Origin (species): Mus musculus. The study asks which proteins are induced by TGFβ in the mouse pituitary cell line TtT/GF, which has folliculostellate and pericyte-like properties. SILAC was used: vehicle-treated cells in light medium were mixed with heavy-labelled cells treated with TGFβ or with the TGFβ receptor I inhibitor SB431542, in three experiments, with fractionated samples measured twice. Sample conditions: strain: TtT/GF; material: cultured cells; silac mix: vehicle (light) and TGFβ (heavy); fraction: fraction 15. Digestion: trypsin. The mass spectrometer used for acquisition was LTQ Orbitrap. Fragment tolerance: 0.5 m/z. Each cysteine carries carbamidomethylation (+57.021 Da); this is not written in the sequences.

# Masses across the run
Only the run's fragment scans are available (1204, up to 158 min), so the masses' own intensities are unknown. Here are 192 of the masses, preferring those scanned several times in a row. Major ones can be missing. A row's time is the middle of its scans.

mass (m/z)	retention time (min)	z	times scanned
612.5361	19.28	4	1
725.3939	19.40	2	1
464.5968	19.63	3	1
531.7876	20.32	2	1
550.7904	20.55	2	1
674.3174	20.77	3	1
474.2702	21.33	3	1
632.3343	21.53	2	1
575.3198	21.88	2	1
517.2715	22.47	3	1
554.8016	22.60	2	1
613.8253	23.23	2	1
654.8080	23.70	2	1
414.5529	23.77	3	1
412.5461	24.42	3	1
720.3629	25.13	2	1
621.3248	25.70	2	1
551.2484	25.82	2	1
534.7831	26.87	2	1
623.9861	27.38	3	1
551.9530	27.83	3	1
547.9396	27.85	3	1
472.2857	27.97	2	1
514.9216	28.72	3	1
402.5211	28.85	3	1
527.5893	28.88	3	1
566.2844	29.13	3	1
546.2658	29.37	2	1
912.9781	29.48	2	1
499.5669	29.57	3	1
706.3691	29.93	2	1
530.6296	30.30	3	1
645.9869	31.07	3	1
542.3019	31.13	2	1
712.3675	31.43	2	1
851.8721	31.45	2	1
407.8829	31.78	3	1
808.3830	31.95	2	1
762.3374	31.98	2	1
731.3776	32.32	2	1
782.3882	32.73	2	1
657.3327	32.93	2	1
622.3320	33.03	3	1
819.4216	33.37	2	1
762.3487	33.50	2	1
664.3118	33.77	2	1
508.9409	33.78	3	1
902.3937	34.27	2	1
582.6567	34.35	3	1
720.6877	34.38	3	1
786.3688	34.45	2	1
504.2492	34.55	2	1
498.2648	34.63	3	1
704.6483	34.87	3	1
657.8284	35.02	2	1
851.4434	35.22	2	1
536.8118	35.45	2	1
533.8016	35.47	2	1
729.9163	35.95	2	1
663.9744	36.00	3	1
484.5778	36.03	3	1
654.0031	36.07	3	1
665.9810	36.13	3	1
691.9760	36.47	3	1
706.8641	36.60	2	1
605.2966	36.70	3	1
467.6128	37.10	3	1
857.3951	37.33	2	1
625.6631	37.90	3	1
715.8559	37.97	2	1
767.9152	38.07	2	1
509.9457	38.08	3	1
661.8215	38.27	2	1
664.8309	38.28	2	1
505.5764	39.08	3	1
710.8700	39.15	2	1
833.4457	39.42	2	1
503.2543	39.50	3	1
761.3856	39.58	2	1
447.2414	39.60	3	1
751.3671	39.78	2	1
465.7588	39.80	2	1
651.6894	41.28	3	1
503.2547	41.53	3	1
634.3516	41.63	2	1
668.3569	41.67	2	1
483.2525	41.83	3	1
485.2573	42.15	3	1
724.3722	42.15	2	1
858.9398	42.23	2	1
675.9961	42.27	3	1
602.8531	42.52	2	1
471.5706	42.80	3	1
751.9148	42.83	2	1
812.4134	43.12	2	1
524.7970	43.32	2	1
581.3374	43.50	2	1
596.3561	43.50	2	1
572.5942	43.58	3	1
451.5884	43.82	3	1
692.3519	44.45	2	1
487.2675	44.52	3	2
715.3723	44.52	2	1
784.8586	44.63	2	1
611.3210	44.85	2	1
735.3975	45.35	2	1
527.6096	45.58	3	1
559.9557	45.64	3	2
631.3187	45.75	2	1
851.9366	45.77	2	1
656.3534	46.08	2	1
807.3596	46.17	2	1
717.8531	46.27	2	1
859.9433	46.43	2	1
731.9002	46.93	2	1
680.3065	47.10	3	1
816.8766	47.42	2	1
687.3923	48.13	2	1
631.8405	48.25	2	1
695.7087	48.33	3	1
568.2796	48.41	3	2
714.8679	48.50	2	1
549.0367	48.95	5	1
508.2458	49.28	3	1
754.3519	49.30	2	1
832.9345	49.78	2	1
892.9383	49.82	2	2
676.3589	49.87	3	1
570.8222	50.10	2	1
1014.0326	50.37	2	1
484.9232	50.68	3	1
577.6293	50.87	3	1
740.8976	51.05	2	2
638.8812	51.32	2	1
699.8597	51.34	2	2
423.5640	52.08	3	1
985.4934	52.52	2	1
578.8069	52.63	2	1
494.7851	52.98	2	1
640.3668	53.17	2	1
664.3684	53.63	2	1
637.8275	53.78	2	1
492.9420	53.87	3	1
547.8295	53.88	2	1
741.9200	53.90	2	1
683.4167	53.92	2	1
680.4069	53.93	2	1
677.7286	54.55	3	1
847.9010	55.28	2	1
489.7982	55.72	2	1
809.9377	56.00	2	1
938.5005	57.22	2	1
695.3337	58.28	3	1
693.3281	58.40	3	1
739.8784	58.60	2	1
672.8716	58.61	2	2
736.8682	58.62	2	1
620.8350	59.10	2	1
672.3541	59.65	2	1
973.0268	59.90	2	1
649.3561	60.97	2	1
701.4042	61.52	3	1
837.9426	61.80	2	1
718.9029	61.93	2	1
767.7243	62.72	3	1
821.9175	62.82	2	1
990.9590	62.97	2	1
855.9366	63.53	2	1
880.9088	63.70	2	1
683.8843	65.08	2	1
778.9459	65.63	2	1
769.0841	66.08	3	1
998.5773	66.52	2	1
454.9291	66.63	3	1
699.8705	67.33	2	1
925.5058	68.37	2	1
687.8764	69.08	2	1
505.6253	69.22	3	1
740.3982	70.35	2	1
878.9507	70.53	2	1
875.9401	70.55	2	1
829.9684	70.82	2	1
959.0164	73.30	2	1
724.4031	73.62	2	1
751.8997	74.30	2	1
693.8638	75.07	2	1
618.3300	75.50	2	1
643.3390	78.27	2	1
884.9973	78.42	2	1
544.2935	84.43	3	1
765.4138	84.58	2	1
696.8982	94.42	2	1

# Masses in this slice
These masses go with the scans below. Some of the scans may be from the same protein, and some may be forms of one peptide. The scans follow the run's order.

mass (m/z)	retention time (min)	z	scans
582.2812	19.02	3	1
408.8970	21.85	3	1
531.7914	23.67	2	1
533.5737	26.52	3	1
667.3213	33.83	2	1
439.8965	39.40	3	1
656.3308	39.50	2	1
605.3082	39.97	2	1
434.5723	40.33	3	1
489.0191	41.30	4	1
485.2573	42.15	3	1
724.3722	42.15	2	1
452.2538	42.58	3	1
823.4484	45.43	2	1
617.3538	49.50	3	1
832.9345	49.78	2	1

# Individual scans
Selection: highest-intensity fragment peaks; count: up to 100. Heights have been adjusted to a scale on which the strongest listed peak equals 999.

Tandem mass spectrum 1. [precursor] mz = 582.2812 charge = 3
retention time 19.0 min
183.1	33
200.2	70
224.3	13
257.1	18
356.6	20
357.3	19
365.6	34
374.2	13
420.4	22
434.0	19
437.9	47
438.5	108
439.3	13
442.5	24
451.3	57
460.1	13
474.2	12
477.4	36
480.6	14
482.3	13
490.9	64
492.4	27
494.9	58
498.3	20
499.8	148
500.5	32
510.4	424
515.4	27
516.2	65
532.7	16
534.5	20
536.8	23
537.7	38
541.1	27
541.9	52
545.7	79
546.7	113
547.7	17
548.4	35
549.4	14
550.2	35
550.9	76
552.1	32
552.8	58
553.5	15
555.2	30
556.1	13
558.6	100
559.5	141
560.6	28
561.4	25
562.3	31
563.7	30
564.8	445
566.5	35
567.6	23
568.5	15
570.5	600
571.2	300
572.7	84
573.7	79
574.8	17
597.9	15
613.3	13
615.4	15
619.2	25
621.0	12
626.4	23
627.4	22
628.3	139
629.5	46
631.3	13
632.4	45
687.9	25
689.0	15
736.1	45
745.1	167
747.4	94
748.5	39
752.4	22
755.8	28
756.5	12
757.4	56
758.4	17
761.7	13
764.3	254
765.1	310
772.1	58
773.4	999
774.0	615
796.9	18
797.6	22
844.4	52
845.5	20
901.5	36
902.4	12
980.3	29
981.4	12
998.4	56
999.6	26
What each peak is: {"571.2": "y(5)", "628.3": "y(6) +G", "757.4": "y(7) +E", "998.4": "y(10) +PGS", "499.8": "y(10)++", "632.4": "y(12)++ +HQ", "745.1": "y(14)++ +PQ", "773.4": "y(15)++ +G", "200.2": "b(2) +AQ", "619.2": "b(6)", "747.4": "b(7) +Q", "494.9": "b(10)++ +PGS", "559.5": "b(11)++ +E", "764.3": "y(15)-H2O++", "183.1": "b(2)-NH3", "629.5": "y(6) M+1", "748.5": "b(7) M+1", "758.4": "y(7) M+1"}
ID: AQGPQHQPGSEGPSYAK(+6)
Chance of being right: 99%
Also possible: nothing close
Protein: Mitochondrial import inner membrane translocase subunit TIM50 (Timm50, Q9D880)

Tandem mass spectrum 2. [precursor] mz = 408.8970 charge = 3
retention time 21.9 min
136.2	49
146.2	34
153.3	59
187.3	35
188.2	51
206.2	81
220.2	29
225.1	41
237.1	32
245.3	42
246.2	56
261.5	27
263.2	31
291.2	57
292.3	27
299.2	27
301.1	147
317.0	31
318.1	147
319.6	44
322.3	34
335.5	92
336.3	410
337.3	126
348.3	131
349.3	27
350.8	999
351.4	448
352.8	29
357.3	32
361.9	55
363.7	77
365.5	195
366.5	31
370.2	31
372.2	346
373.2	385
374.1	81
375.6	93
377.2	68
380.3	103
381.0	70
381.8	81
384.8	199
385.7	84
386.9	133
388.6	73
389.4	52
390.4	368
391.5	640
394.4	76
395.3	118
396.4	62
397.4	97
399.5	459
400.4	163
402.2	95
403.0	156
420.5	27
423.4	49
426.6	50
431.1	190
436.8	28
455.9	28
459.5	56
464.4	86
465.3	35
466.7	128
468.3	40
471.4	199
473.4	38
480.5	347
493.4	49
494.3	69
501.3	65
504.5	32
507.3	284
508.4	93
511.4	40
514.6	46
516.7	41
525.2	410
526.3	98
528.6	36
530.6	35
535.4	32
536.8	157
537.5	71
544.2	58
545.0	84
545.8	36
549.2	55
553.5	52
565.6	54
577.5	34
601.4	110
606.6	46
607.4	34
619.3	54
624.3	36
What each peak is: {"365.5": "y(3) +VLK(+6)", "464.4": "y(4) +V", "601.4": "y(5) +H", "350.8": "y(6)++ +V", "225.1": "b(2) +HS", "525.2": "b(5) +GQD", "624.3": "b(6) +V", "431.1": "b(8)++ +HV", "480.5": "b(9)++ +V", "536.8": "b(10)++ +L", "348.3": "y(3)-NH3", "471.4": "b(9)-H2O++", "403.0": "p-H2O+++", "366.5": "y(3) M+1", "465.3": "y(4) M+1", "526.3": "b(5) M+1"}
ID: HSGQDVHVVLK(+6)
Chance of being right: 95%
Also possible: nothing close
Protein: NSFL1 cofactor p47 (Nsfl1c, Q9CZ44)

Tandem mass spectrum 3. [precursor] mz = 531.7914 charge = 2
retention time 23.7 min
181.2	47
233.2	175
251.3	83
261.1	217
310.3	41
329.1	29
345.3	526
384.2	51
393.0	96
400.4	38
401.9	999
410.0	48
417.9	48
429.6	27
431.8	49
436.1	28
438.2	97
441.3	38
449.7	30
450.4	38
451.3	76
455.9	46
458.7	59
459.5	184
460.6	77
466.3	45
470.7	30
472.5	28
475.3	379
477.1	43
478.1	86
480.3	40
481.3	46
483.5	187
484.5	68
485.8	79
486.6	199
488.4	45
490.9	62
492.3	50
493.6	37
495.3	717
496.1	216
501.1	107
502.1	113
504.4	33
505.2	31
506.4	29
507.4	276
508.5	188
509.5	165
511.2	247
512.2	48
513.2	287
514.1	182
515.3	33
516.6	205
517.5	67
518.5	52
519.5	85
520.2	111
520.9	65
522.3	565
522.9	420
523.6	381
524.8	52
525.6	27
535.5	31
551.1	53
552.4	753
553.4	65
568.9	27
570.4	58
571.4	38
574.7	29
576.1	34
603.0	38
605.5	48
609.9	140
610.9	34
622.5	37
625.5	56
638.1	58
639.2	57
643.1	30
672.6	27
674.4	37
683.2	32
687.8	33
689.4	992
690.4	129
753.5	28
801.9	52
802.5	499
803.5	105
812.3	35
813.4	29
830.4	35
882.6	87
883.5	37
What each peak is: {"181.2": "y(1) +R(+6)", "310.3": "y(2) +E", "438.2": "y(3) +Q", "552.4": "y(4) +N", "689.4": "y(5) +H", "345.3": "y(5)++", "802.5": "y(6) +I", "401.9": "y(6)++", "475.3": "y(7)++ +F", "261.1": "b(2) +LF", "511.2": "b(4) +IH", "625.5": "b(5) +N", "753.5": "b(6) +Q", "882.6": "b(7) +E", "233.2": "a(2)", "522.9": "p-H2O++", "512.2": "b(4) M+1", "553.4": "y(4) M+1", "690.4": "y(5) M+1", "803.5": "y(6) M+1", "883.5": "b(7) M+1"}
ID: LFIHNQER(+6)
Chance of being right: 99%
Also possible: nothing close
Protein: Procollagen-lysine,2-oxoglutarate 5-dioxygenase 1 (Plod1, Q9R0E2)

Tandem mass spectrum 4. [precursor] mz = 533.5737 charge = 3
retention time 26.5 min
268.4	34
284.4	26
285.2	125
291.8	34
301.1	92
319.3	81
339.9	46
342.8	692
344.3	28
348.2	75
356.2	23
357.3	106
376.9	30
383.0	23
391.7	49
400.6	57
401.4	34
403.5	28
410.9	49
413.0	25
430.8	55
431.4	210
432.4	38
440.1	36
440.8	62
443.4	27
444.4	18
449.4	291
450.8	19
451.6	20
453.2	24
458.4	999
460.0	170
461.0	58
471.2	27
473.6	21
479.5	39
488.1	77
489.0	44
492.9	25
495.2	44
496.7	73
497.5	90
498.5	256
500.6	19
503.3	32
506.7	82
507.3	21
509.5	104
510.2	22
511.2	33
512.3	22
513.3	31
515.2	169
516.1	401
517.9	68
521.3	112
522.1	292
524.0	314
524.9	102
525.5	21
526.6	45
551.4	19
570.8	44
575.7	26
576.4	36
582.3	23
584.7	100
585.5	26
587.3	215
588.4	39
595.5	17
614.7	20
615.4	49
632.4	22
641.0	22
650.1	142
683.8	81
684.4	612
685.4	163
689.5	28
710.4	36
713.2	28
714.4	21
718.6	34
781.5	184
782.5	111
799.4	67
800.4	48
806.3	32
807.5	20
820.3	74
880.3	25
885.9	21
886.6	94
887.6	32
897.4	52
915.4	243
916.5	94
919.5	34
What each peak is: {"344.3": "y(2) +YR(+6)", "431.4": "y(3) +S", "587.3": "y(5) +GV", "684.4": "y(6) +P", "342.8": "y(6)++", "799.4": "y(7) +D", "886.6": "y(8) +S", "509.5": "y(9)++ +M", "650.1": "y(12)++ +GHS", "301.1": "b(2) +YH", "495.2": "b(4) +GH", "582.3": "b(5) +S", "915.4": "b(8) +MSD", "458.4": "b(8)++", "506.7": "b(9)++ +P", "584.7": "b(11)++ +GV", "449.4": "b(8)-H2O++", "357.3": "b(6)++ or b(10)+++", "432.4": "y(3) M+1", "588.4": "y(5) M+1", "685.4": "y(6) M+1", "887.6": "y(8) M+1", "916.5": "b(8) M+1"}
ID: YHGHSMSDPGVSYR(+6)
Chance of being right: 99%
Also possible: nothing close
Protein: Pyruvate dehydrogenase E1 component subunit alpha, somatic form, mitochondrial (Pdha1, P35486)

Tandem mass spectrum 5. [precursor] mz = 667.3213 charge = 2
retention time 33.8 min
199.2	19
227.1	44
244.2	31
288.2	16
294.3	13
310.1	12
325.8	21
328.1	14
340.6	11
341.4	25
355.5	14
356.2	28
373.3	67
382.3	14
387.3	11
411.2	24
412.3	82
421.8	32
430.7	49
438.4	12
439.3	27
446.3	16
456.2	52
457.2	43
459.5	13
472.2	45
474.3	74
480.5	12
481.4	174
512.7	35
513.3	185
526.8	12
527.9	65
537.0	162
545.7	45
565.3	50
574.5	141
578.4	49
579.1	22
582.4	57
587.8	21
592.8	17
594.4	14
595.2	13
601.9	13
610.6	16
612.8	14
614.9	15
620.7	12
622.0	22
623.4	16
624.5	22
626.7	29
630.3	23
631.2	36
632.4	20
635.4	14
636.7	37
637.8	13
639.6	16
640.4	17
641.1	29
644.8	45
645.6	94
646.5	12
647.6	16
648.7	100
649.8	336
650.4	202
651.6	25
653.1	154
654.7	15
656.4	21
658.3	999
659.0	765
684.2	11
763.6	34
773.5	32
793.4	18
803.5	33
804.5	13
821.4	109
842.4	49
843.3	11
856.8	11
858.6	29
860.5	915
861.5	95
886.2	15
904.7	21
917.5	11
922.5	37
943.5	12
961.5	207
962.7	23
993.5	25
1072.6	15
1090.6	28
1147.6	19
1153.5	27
What each peak is: {"412.3": "y(3) +ACR(+6)", "513.3": "y(4) +T", "650.4": "y(5) +H", "325.8": "y(5)++", "860.5": "y(7) +PL", "961.5": "y(8) +T", "481.4": "y(8)++", "1090.6": "y(9) +E", "574.5": "y(10)++ +G", "244.2": "b(2) +WG", "373.3": "b(3) +E", "474.3": "b(4) +T", "821.4": "b(7) +PLH", "922.5": "b(8) +T", "993.5": "b(9) +A", "1153.5": "b(10) +C", "842.4": "y(7)-H2O", "537.0": "y(9)-H2O++", "456.2": "b(4)-H2O", "803.5": "b(7)-H2O", "656.4": "a(6)", "658.3": "p-H2O++", "651.6": "y(5) M+1", "804.5": "b(7)-H2O M+1", "843.3": "y(7)-H2O M+1", "861.5": "y(7) M+1", "962.7": "y(8) M+1"}
ID: WGETPLHTACR(+6)
Chance of being right: 99%
Also possible: nothing close
Protein: Rabankyrin-5 (Ankfy1, Q810B6)

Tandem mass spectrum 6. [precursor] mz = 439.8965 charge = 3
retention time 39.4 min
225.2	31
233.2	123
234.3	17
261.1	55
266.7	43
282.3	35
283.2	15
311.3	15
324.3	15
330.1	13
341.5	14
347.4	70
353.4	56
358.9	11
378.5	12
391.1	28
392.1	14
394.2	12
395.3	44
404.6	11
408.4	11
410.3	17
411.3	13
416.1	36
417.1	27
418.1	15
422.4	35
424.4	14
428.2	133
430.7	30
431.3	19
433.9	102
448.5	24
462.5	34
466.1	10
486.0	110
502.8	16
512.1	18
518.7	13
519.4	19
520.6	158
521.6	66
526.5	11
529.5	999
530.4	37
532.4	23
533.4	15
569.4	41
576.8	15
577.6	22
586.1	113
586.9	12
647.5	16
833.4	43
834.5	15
What each peak is: {"282.3": "y(2) +TR(+6)", "395.3": "y(3) +I", "532.4": "y(4) +H", "266.7": "y(4)++", "833.4": "y(6) +WD", "486.0": "y(7)++ +H", "529.5": "y(8)++ +S", "586.1": "y(9)++ +L", "261.1": "b(2) +FL", "462.5": "b(7)++", "569.4": "b(9)++ +IT", "233.2": "a(2)", "520.6": "y(8)-H2O++ or y(8)-NH3++", "433.9": "p-H2O+++", "834.5": "y(6) M+1"}
ID: FLSHWDHITR(+6)
Chance of being right: 99%
Also possible: nothing close
Protein: Enoyl-CoA hydratase, mitochondrial (Echs1, Q8BH95)

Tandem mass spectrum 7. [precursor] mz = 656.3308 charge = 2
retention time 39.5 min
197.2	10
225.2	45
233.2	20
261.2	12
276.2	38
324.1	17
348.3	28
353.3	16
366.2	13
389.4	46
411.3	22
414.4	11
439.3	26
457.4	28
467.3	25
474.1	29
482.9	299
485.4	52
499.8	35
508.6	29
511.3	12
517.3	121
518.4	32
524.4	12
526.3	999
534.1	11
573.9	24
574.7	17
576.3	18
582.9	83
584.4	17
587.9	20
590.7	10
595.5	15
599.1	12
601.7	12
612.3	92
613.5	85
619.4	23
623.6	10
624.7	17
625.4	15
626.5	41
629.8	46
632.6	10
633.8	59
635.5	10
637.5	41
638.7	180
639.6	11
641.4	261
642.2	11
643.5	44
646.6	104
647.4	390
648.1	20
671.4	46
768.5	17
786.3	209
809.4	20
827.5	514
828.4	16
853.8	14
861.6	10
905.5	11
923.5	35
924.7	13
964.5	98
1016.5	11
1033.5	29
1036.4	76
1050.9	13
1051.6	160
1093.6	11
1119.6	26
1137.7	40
Relative to scan 6, the neutral mass is about 6.02 Da lighter. Moved by the same mass, divided by the ion's charge: that scan's y(2) to 276.2, y(3) to 389.4, y(4) to 526.3, y(6) to 827.5, y(7)++ to 482.9.
What each peak is: {"276.2": "y(2) +TR", "389.4": "y(3) +I", "526.3": "y(4) +H", "641.4": "y(5) +D", "827.5": "y(6) +W", "964.5": "y(7) +H", "482.9": "y(7)++", "1051.6": "y(8) +S", "582.9": "y(9)++ +L", "348.3": "b(3) +FLS", "485.4": "b(4) +H", "671.4": "b(5) +W", "786.3": "b(6) +D", "923.5": "b(7) +H", "1036.4": "b(8) +I", "1137.7": "b(9) +T", "809.4": "y(6)-H2O", "1033.5": "y(8)-H2O", "517.3": "y(8)-H2O++", "467.3": "b(4)-H2O", "1119.6": "b(9)-H2O", "457.4": "a(4)", "647.4": "p-H2O++", "642.2": "y(5) M+1", "828.4": "y(6) M+1"}
ID: FLSHWDHITR
Chance of being right: 99%
Also possible: nothing close
Protein: Enoyl-CoA hydratase, mitochondrial (Echs1, Q8BH95)

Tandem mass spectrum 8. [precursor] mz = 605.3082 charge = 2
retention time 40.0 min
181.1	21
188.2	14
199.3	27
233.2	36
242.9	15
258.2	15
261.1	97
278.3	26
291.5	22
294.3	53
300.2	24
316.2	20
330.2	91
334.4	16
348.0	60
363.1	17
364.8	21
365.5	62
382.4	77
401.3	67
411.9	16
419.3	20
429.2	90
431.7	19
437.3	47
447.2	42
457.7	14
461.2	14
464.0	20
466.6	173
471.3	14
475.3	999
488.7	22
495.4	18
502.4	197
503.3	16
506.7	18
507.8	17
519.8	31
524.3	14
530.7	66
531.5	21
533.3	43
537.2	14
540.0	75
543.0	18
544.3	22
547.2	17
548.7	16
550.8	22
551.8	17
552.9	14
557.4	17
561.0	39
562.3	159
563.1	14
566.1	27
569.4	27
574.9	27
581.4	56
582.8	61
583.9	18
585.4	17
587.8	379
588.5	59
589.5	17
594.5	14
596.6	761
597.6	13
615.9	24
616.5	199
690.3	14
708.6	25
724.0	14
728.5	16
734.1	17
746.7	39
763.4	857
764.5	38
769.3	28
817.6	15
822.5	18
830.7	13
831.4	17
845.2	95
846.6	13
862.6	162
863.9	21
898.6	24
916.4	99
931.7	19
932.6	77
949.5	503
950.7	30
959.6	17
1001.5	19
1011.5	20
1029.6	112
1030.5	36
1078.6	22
What each peak is: {"181.1": "y(1) +R(+6)", "294.3": "y(2) +I", "502.4": "y(4) +HA", "616.5": "y(5) +N", "763.4": "y(6) +F", "382.4": "y(6)++", "862.6": "y(7) +V", "949.5": "y(8) +S", "475.3": "y(8)++", "1078.6": "y(9) +E", "540.0": "y(9)++", "261.1": "b(2) +ME", "348.0": "b(3) +S", "447.2": "b(4) +V", "845.2": "b(7) +FNH", "916.4": "b(8) +A", "1029.6": "b(9) +I", "932.6": "y(8)-NH3", "466.6": "y(8)-H2O++", "330.2": "b(3)-H2O", "429.2": "b(4)-H2O", "233.2": "a(2)", "419.3": "a(4)", "596.6": "p-H2O++", "503.3": "y(4) M+1", "764.5": "y(6) M+1", "1030.5": "b(9) M+1"}
ID: MESVFNHAIR(+6)
Chance of being right: 99%
Also possible: nothing close
Protein: Cytoplasmic FMR1-interacting protein 1 (Cyfip1, Q7TMB8)

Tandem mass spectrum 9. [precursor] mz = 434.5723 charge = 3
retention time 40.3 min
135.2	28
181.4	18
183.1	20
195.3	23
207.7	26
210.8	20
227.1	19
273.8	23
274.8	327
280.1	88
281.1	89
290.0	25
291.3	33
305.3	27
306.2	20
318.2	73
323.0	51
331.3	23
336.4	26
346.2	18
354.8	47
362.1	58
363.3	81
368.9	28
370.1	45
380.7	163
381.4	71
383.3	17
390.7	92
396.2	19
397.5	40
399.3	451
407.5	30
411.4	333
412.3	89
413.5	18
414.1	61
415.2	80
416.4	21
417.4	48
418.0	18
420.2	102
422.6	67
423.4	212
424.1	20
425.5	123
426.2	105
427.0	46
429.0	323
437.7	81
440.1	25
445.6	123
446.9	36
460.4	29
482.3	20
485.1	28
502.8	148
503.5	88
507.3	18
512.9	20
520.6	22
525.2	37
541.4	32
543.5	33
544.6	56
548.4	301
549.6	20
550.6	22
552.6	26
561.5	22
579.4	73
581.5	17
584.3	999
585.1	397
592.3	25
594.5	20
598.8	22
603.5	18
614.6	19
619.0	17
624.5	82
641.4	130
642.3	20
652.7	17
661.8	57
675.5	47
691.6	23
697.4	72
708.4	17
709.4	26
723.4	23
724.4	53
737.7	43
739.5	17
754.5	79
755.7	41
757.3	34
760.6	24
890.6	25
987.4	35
What each peak is: {"280.1": "y(2) +VR(+6)", "411.4": "y(3) +M", "548.4": "y(4) +H", "274.8": "y(4)++", "331.3": "y(5)++ +L", "760.6": "y(6) +V", "380.7": "y(6)++", "445.6": "y(7)++ +E", "584.3": "y(9)++ +YD", "641.4": "b(5)", "754.5": "b(6) +L", "561.5": "b(9)++ +HMV", "502.8": "y(8)++ or b(8)-H2O++", "429.0": "p-H2O+++", "412.3": "y(3) M+1", "549.6": "y(4) M+1", "642.3": "b(5) M+1"}
ID: K(+6)YDEVLHMVR(+6)
Chance of being right: 99%
Also possible: nothing close
Protein: Coatomer subunit alpha (Copa, Q8CIE6)

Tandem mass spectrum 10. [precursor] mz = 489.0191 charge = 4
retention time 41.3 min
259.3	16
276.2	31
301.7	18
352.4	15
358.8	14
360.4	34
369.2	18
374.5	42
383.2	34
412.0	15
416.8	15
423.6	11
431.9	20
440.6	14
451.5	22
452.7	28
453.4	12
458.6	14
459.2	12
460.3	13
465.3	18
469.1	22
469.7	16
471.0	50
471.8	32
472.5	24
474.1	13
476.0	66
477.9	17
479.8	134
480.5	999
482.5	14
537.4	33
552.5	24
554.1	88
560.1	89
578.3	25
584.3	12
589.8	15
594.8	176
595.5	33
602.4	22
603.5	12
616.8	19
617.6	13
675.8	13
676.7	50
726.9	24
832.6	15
What each peak is: {"480.5": "y(8)++", "537.4": "y(9)++ +L", "594.8": "y(10)++ +D", "676.7": "y(11)++ +Y", "560.1": "y(14)+++ +PQT", "276.2": "b(2) +LR(+6)", "602.4": "b(5) +PQT", "383.2": "b(6)++ +Y", "554.1": "y(14)-H2O+++"}
ID: LR(+6)PQTYDLQESNVHLK(+6)
Chance of being right: 99%
Also possible: nothing close
Protein: Septin-8 (Septin8, Q8CHH9)

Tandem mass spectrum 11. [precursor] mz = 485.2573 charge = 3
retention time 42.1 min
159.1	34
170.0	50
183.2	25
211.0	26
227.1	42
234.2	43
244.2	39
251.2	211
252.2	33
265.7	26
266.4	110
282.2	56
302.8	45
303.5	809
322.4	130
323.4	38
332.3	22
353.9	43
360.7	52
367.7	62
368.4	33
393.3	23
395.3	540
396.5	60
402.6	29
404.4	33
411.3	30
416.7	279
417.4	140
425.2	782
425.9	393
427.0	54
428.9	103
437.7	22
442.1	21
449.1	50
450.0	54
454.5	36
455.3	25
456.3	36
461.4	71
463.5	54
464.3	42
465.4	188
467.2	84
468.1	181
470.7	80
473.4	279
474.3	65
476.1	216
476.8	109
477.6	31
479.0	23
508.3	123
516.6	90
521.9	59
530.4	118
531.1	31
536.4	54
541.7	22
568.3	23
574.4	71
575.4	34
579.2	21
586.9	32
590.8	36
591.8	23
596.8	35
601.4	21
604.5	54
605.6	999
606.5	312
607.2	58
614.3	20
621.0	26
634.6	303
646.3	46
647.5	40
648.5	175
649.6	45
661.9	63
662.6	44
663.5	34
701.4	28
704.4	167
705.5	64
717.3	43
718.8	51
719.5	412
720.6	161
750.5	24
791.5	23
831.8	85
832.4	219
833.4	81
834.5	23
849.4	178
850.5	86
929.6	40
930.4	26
What each peak is: {"282.2": "y(2) +TR(+6)", "395.3": "y(3) +I", "508.3": "y(4) +I", "605.6": "y(5) +P", "303.5": "y(5)++", "791.5": "y(7) +AD", "634.6": "y(12)++", "244.2": "b(2) +WG", "849.4": "b(8)", "425.2": "b(8)++", "530.4": "b(10)++ +PI", "416.7": "b(8)-NH3++ or b(8)-H2O++", "606.5": "y(5) M+1", "850.5": "b(8) M+1"}
ID: WGPNHAADPIITR(+6)
Chance of being right: 99%
Also possible: nothing close
Protein: ADP-ribose pyrophosphatase, mitochondrial (Nudt9, Q8BVU5)

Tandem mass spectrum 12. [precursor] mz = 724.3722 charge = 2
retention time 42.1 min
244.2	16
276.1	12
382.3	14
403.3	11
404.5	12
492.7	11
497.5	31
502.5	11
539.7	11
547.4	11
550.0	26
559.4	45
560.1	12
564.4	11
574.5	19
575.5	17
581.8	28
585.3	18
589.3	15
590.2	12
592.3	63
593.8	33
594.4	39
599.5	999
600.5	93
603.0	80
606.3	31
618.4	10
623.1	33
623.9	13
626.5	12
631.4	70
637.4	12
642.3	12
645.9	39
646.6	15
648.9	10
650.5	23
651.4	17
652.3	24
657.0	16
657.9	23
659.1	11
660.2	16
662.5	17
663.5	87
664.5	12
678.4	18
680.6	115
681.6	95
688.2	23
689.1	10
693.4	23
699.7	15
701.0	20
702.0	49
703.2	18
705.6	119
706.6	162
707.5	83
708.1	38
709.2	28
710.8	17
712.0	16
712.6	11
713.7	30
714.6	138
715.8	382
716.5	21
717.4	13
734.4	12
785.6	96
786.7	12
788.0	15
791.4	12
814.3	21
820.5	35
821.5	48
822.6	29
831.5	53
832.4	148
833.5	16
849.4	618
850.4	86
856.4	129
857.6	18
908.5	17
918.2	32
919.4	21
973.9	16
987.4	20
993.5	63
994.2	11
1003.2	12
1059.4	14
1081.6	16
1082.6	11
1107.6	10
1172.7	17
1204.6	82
Compared with scan 11, this peptide measures about 6.02 Da lighter. Recurring here: scan 11's b(8). Moved by the same mass, divided by the ion's charge: scan 11's y(5) to 599.5, y(7) to 785.6, y(12)++ to 631.4.
What each peak is: {"599.5": "y(5)", "714.6": "y(6) +D", "785.6": "y(7) +A", "856.4": "y(8) +A", "993.5": "y(9) +H", "497.5": "y(9)++", "1204.6": "y(11) +PN", "603.0": "y(11)++", "631.4": "y(12)++ +G", "592.3": "b(5)", "663.5": "b(6) +A", "849.4": "b(8) +AD", "716.5": "b(7)-H2O", "831.5": "b(8)-H2O", "832.4": "b(8)-NH3", "715.8": "p-H2O++", "600.5": "y(5) M+1", "664.5": "b(6) M+1", "786.7": "y(7) M+1", "833.5": "b(8)-NH3 M+1", "850.4": "b(8) M+1", "857.6": "y(8) M+1"}
ID: WGPNHAADPIITR
Chance of being right: 99%
Also possible: nothing close
Protein: ADP-ribose pyrophosphatase, mitochondrial (Nudt9, Q8BVU5)

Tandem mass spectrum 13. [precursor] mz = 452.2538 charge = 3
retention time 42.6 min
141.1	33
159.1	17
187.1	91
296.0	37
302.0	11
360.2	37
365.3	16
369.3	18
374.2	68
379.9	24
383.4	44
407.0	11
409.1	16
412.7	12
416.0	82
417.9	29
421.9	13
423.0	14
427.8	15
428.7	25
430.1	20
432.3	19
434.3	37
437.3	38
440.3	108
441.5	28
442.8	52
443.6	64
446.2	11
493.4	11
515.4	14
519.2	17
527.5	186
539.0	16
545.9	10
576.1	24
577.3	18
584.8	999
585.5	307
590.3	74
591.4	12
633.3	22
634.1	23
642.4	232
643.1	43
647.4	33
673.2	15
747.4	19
What each peak is: {"590.3": "y(5)", "417.9": "y(7)++ +PF", "527.5": "y(9)++ +GR(+6)", "584.8": "y(10)++ +D", "642.4": "y(11)++ +D", "187.1": "b(2) +AD", "383.4": "b(7)++", "591.4": "y(5) M+1"}
ID: ADDGR(+6)PFPQVIK(+6)
Chance of being right: 99%
Also possible: nothing close
Protein: Fructose-bisphosphate aldolase A (Aldoa, P05064)

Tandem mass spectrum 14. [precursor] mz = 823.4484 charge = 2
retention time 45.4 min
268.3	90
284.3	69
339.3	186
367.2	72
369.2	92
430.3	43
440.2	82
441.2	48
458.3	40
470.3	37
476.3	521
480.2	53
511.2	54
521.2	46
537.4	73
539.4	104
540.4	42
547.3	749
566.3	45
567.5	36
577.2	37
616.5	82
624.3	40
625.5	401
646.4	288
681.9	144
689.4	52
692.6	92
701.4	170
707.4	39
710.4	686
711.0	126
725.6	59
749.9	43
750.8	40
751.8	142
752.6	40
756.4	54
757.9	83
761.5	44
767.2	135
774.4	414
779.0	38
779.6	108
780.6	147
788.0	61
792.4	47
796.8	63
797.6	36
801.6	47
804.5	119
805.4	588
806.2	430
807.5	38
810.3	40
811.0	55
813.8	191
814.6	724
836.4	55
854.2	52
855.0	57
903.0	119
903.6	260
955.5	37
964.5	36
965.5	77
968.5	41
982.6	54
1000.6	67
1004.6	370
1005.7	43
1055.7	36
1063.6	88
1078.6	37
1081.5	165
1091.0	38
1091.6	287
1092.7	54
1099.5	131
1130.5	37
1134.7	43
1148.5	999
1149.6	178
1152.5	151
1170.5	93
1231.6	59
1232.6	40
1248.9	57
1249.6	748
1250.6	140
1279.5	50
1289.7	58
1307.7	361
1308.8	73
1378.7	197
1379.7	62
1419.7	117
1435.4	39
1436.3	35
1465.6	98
What each peak is: {"268.3": "y(2) +SR(+6)", "339.3": "y(3) +A", "476.3": "y(4) +H", "547.3": "y(5) +A", "646.4": "y(6) +V", "774.4": "y(7) +Q", "903.6": "y(8) +E", "1004.6": "y(9) +T", "1091.6": "y(10) +S", "1148.5": "y(11) +G", "1249.6": "y(12) +T", "625.5": "y(12)++", "681.9": "y(13)++ +L", "1419.7": "y(14) +G", "710.4": "y(14)++", "767.2": "y(15)++ +L", "284.3": "b(3) +LLG", "1000.6": "b(10)", "1099.5": "b(11) +V", "1307.7": "b(13) +AH", "1378.7": "b(14) +A", "458.3": "y(4)-H2O", "756.4": "y(7)-H2O", "1130.5": "y(11)-H2O", "1231.6": "y(12)-H2O", "616.5": "y(12)-H2O++", "701.4": "y(14)-H2O++", "537.4": "b(6)-H2O", "624.3": "b(7)-H2O", "982.6": "b(10)-H2O", "1289.7": "b(13)-H2O", "369.2": "a(4)", "470.3": "a(5)", "814.6": "p-H2O++", "1005.7": "y(9) M+1", "1092.7": "y(10) M+1", "1149.6": "y(11) M+1", "1250.6": "y(12) M+1", "1308.8": "b(13) M+1", "1379.7": "b(14) M+1"}
ID: LLGLTGSTEQVAHASR(+6)
Chance of being right: 99%
Also possible: nothing close
Protein: Protein SCO2 homolog, mitochondrial (Sco2, Q8VCL2)

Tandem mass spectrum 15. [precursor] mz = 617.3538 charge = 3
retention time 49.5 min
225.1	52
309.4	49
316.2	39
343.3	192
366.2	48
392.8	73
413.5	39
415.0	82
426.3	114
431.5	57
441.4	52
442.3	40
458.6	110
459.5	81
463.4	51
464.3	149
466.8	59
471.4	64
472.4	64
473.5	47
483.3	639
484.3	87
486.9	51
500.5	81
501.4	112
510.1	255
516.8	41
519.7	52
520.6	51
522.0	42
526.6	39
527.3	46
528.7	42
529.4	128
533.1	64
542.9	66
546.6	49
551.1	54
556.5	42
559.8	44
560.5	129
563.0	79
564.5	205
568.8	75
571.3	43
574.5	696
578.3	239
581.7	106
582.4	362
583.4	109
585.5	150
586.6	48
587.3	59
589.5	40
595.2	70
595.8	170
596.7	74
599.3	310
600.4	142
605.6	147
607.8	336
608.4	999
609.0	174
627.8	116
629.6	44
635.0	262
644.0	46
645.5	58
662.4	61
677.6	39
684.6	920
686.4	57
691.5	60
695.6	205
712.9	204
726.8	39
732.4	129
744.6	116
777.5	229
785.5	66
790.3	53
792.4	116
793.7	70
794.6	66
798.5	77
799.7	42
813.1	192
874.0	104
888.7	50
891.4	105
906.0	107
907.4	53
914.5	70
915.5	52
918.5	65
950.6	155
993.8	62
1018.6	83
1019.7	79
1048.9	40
What each peak is: {"426.3": "y(4)", "483.3": "y(5) +G", "582.4": "y(6) +V", "695.6": "y(7) +L", "744.6": "y(14)++", "691.5": "b(6)", "415.0": "b(7)++ +H", "635.0": "b(11)++", "684.6": "b(12)++ +V", "712.9": "b(13)++ +G", "560.5": "b(5)-H2O", "732.4": "b(14)-H2O++", "578.3": "b(5) or b(10)++", "484.3": "y(5) M+1", "583.4": "y(6) M+1"}
ID: LDK(+6)SQIHDIVLVGGSTR(+6)
Chance of being right: 99%
Also possible: nothing close
Protein: Heat shock cognate 71 kDa protein (Hspa8, P63017)

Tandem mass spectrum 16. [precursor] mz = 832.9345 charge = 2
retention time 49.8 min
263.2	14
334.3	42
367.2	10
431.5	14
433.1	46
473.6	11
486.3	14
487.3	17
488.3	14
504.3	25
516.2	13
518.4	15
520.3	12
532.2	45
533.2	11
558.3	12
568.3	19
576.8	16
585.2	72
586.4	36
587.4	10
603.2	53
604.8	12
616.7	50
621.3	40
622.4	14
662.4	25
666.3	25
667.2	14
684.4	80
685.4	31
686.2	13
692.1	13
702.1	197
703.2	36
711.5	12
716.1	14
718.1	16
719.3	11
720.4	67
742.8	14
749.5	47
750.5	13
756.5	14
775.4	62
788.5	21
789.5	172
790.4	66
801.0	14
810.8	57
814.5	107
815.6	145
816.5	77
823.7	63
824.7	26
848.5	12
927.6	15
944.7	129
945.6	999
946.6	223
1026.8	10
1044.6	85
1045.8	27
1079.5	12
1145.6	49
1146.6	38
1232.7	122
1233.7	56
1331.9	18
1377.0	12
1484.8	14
What each peak is: {"662.4": "y(6)", "749.5": "y(7) +S", "945.6": "y(9) +PV", "1044.6": "y(10) +V", "1145.6": "y(11) +T", "1232.7": "y(12) +S", "702.1": "y(14)++ +AV", "775.4": "y(15)++ +F", "334.3": "b(3) +DFA", "433.1": "b(4) +V", "621.3": "b(6) +ST", "720.4": "b(7) +V", "603.2": "b(6)-H2O", "789.5": "a(8)", "622.4": "b(6) M+1", "750.5": "y(7) M+1", "946.6": "y(9) M+1", "1045.8": "y(10) M+1", "1146.6": "y(11) M+1", "1233.7": "y(12) M+1"}
ID: DFAVSTVPVSGSSHLR(+6)
Chance of being right: 99%
Also possible: nothing close
Protein: Putative hydrolase DDAH2 (Ddah2, Q99LD8)

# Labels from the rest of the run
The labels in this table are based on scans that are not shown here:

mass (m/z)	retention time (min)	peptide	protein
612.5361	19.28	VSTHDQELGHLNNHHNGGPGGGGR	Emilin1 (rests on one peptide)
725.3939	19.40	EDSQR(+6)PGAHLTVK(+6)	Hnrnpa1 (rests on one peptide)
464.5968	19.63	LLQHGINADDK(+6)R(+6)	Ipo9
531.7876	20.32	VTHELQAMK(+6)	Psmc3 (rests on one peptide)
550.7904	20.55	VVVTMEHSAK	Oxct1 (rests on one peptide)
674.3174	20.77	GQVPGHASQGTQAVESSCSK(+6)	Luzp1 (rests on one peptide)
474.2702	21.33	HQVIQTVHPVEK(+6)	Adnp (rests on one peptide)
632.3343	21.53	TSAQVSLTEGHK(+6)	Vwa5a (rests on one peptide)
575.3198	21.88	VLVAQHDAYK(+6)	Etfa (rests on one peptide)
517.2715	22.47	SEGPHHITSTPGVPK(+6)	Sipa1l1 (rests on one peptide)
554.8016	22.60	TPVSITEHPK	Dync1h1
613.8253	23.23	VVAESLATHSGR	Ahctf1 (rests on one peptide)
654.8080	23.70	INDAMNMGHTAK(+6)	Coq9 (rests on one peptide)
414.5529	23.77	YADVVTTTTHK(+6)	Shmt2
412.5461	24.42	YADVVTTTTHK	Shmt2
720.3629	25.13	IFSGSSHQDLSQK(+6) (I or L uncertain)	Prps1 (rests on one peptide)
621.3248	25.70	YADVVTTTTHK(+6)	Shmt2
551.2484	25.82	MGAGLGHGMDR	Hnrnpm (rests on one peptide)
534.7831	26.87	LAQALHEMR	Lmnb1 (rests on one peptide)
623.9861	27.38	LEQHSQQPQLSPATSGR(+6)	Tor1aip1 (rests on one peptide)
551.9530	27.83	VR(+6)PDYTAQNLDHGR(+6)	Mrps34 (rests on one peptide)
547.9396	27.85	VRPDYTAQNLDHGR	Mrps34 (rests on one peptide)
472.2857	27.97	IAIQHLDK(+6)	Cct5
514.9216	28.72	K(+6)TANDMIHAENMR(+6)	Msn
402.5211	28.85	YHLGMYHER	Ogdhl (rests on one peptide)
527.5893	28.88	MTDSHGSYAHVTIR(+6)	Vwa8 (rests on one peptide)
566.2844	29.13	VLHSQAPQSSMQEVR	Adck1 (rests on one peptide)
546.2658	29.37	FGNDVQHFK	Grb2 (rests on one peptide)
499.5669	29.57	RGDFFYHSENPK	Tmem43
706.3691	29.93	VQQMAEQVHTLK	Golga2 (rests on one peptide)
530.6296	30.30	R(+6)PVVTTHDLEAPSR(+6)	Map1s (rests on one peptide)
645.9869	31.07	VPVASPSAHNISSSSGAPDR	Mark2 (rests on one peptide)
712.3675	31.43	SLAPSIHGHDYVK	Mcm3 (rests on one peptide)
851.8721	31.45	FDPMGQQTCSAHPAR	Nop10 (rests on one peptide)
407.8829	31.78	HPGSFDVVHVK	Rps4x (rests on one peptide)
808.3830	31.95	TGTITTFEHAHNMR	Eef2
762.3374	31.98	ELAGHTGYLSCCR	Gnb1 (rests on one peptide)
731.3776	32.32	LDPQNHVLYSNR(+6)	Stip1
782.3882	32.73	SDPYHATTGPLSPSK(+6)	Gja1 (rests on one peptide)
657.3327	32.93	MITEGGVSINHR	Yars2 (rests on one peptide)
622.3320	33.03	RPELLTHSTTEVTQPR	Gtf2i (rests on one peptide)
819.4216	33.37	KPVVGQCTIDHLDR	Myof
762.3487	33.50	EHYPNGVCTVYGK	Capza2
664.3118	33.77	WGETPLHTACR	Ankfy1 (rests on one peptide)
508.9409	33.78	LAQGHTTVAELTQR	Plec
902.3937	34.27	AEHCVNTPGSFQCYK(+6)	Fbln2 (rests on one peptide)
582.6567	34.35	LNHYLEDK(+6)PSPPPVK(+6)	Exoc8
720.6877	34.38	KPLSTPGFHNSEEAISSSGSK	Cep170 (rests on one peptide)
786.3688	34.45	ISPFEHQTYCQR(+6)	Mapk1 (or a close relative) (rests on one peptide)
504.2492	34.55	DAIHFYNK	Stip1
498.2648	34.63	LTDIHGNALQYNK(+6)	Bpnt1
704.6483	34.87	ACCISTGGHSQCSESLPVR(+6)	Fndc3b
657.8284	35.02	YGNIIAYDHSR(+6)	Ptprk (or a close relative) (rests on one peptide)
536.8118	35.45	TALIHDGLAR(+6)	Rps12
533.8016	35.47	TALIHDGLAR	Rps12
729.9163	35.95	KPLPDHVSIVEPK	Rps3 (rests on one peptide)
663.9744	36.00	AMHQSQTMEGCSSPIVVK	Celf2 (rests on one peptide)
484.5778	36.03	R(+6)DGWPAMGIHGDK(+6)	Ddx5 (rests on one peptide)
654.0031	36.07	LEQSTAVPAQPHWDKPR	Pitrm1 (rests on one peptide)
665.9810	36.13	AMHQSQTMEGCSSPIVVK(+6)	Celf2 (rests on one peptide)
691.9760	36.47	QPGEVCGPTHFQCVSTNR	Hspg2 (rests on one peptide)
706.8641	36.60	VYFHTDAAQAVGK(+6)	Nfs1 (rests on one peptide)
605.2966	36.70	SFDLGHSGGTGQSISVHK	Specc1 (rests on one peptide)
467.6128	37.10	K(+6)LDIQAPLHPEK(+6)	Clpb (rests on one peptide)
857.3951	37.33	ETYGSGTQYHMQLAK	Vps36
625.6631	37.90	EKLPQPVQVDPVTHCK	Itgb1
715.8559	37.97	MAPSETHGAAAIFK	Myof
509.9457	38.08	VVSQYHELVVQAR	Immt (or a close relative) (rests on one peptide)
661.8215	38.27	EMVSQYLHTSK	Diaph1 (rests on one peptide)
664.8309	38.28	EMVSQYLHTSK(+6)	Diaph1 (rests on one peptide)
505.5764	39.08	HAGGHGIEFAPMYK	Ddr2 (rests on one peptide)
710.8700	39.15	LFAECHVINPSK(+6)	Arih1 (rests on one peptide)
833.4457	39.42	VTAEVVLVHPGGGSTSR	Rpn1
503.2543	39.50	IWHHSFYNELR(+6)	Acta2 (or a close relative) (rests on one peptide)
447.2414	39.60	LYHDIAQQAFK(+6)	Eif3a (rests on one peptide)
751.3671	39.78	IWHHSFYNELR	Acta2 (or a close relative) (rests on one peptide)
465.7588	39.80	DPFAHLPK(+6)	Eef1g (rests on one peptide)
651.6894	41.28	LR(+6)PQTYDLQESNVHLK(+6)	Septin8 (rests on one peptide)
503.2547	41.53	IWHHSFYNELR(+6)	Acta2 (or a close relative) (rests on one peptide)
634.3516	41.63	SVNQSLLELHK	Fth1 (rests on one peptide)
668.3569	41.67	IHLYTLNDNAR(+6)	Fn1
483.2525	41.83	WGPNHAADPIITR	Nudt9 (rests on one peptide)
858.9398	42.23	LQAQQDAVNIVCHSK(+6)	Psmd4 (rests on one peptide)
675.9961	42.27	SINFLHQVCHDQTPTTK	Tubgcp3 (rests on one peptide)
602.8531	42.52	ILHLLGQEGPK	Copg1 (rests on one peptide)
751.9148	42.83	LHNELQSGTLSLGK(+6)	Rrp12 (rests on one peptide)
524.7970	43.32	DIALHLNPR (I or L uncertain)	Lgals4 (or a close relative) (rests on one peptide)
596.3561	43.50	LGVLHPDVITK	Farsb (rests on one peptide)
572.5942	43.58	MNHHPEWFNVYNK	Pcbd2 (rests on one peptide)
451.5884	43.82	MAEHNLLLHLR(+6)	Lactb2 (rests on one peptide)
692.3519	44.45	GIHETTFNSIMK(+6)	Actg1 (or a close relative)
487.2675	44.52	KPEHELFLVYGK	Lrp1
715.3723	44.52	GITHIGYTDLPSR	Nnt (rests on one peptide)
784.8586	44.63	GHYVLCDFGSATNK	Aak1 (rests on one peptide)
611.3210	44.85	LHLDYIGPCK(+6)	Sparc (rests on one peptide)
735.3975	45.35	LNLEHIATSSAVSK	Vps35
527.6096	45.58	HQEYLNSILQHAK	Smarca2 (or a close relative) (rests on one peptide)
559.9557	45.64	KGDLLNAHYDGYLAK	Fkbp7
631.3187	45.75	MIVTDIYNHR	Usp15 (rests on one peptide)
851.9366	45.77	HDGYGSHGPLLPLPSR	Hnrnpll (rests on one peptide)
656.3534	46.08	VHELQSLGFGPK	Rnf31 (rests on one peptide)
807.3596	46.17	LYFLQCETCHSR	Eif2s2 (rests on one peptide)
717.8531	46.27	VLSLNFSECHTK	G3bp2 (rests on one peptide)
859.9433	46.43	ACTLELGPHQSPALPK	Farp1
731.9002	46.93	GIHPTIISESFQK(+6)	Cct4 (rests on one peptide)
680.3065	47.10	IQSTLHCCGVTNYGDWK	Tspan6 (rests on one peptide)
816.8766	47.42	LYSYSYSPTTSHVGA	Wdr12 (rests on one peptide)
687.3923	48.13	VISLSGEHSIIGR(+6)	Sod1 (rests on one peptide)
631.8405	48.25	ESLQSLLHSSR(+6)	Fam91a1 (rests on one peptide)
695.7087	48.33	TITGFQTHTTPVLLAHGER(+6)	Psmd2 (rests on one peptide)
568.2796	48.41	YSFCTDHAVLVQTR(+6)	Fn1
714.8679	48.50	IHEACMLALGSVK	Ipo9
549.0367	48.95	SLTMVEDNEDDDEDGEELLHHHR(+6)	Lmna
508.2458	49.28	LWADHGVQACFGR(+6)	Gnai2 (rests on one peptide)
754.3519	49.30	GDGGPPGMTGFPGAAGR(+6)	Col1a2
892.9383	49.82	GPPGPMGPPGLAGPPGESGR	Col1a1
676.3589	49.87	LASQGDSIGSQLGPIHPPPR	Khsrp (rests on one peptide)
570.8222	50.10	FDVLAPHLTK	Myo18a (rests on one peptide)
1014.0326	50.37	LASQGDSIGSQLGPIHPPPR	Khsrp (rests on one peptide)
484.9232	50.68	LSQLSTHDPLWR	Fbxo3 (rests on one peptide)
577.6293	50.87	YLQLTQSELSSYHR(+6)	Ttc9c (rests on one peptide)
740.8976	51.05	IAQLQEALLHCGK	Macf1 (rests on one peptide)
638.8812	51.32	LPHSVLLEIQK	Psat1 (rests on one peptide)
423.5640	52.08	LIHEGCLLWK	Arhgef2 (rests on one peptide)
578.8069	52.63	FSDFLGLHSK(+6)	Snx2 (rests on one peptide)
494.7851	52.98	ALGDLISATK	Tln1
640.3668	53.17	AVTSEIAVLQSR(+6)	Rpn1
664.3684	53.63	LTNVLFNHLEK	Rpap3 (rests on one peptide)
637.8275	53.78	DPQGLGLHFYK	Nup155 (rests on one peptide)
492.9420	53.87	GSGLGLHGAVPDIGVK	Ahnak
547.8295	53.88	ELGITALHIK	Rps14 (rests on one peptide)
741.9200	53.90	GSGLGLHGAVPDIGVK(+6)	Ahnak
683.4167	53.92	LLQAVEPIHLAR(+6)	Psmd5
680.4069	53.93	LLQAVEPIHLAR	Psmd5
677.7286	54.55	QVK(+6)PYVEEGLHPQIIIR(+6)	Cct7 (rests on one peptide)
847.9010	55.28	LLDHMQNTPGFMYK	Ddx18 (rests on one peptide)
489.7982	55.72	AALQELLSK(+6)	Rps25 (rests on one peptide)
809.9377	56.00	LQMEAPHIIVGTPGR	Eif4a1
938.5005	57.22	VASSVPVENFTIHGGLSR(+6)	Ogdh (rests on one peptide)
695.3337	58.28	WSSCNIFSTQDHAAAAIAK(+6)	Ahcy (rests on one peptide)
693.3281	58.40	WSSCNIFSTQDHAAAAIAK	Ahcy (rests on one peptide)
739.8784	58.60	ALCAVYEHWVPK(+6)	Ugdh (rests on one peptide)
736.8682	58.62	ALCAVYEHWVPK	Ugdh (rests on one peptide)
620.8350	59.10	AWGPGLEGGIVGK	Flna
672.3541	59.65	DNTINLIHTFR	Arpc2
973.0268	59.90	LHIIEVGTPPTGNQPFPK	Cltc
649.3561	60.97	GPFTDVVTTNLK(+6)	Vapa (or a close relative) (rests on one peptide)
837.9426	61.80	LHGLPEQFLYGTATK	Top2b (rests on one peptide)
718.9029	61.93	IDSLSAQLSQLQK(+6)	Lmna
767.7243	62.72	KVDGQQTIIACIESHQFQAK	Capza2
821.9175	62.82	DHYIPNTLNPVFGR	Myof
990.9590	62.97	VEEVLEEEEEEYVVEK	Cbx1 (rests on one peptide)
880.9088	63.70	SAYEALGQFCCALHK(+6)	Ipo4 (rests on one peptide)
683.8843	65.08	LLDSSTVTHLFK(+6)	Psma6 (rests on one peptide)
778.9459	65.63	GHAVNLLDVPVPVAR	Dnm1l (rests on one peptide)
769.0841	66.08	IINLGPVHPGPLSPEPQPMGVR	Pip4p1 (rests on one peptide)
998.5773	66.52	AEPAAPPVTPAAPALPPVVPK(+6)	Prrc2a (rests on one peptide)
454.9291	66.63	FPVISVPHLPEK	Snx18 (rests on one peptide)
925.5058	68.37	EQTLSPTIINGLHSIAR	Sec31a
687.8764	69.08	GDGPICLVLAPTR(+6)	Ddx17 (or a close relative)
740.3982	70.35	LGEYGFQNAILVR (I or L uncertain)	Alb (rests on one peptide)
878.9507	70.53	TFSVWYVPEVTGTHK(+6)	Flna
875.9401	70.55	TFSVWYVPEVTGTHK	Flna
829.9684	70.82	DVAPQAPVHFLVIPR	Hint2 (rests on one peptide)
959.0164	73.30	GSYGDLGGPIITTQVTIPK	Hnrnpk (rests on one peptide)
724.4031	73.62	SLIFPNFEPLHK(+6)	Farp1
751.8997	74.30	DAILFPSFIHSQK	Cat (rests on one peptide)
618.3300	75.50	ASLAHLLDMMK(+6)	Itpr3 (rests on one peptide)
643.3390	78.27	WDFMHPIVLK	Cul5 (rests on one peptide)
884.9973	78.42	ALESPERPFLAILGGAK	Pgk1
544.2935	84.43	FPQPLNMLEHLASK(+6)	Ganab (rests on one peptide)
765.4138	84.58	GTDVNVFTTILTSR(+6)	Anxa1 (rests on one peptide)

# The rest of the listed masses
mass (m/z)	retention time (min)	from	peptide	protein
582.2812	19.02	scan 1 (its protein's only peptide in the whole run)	AQGPQHQPGSEGPSYAK(+6)	Timm50 (rests on one peptide)
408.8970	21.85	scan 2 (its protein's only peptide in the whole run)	HSGQDVHVVLK(+6)	Nsfl1c (rests on one peptide)
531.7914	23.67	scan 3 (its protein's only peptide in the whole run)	LFIHNQER(+6)	Plod1 (rests on one peptide)
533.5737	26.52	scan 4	YHGHSMSDPGVSYR(+6)	Pdha1
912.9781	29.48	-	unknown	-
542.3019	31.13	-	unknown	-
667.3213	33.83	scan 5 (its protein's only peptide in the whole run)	WGETPLHTACR(+6)	Ankfy1 (rests on one peptide)
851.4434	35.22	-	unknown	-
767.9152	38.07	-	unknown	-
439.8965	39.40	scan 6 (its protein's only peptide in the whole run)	FLSHWDHITR(+6)	Echs1 (rests on one peptide)
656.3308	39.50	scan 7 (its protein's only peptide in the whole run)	FLSHWDHITR	Echs1 (rests on one peptide)
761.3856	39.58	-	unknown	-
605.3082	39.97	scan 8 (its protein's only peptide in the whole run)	MESVFNHAIR(+6)	Cyfip1 (rests on one peptide)
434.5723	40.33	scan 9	K(+6)YDEVLHMVR(+6)	Copa
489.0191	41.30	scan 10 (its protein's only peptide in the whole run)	LR(+6)PQTYDLQESNVHLK(+6)	Septin8 (rests on one peptide)
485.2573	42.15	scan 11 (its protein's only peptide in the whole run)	WGPNHAADPIITR(+6)	Nudt9 (rests on one peptide)
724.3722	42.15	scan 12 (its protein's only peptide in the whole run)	WGPNHAADPIITR	Nudt9 (rests on one peptide)
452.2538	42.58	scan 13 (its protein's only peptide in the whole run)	ADDGR(+6)PFPQVIK(+6)	Aldoa (rests on one peptide)
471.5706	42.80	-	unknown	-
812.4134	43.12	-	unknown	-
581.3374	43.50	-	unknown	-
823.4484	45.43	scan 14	LLGLTGSTEQVAHASR(+6)	Sco2
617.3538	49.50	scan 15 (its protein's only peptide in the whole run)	LDK(+6)SQIHDIVLVGGSTR(+6)	Hspa8 (rests on one peptide)
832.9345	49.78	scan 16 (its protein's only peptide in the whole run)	DFAVSTVPVSGSSHLR(+6)	Ddah2 (rests on one peptide)
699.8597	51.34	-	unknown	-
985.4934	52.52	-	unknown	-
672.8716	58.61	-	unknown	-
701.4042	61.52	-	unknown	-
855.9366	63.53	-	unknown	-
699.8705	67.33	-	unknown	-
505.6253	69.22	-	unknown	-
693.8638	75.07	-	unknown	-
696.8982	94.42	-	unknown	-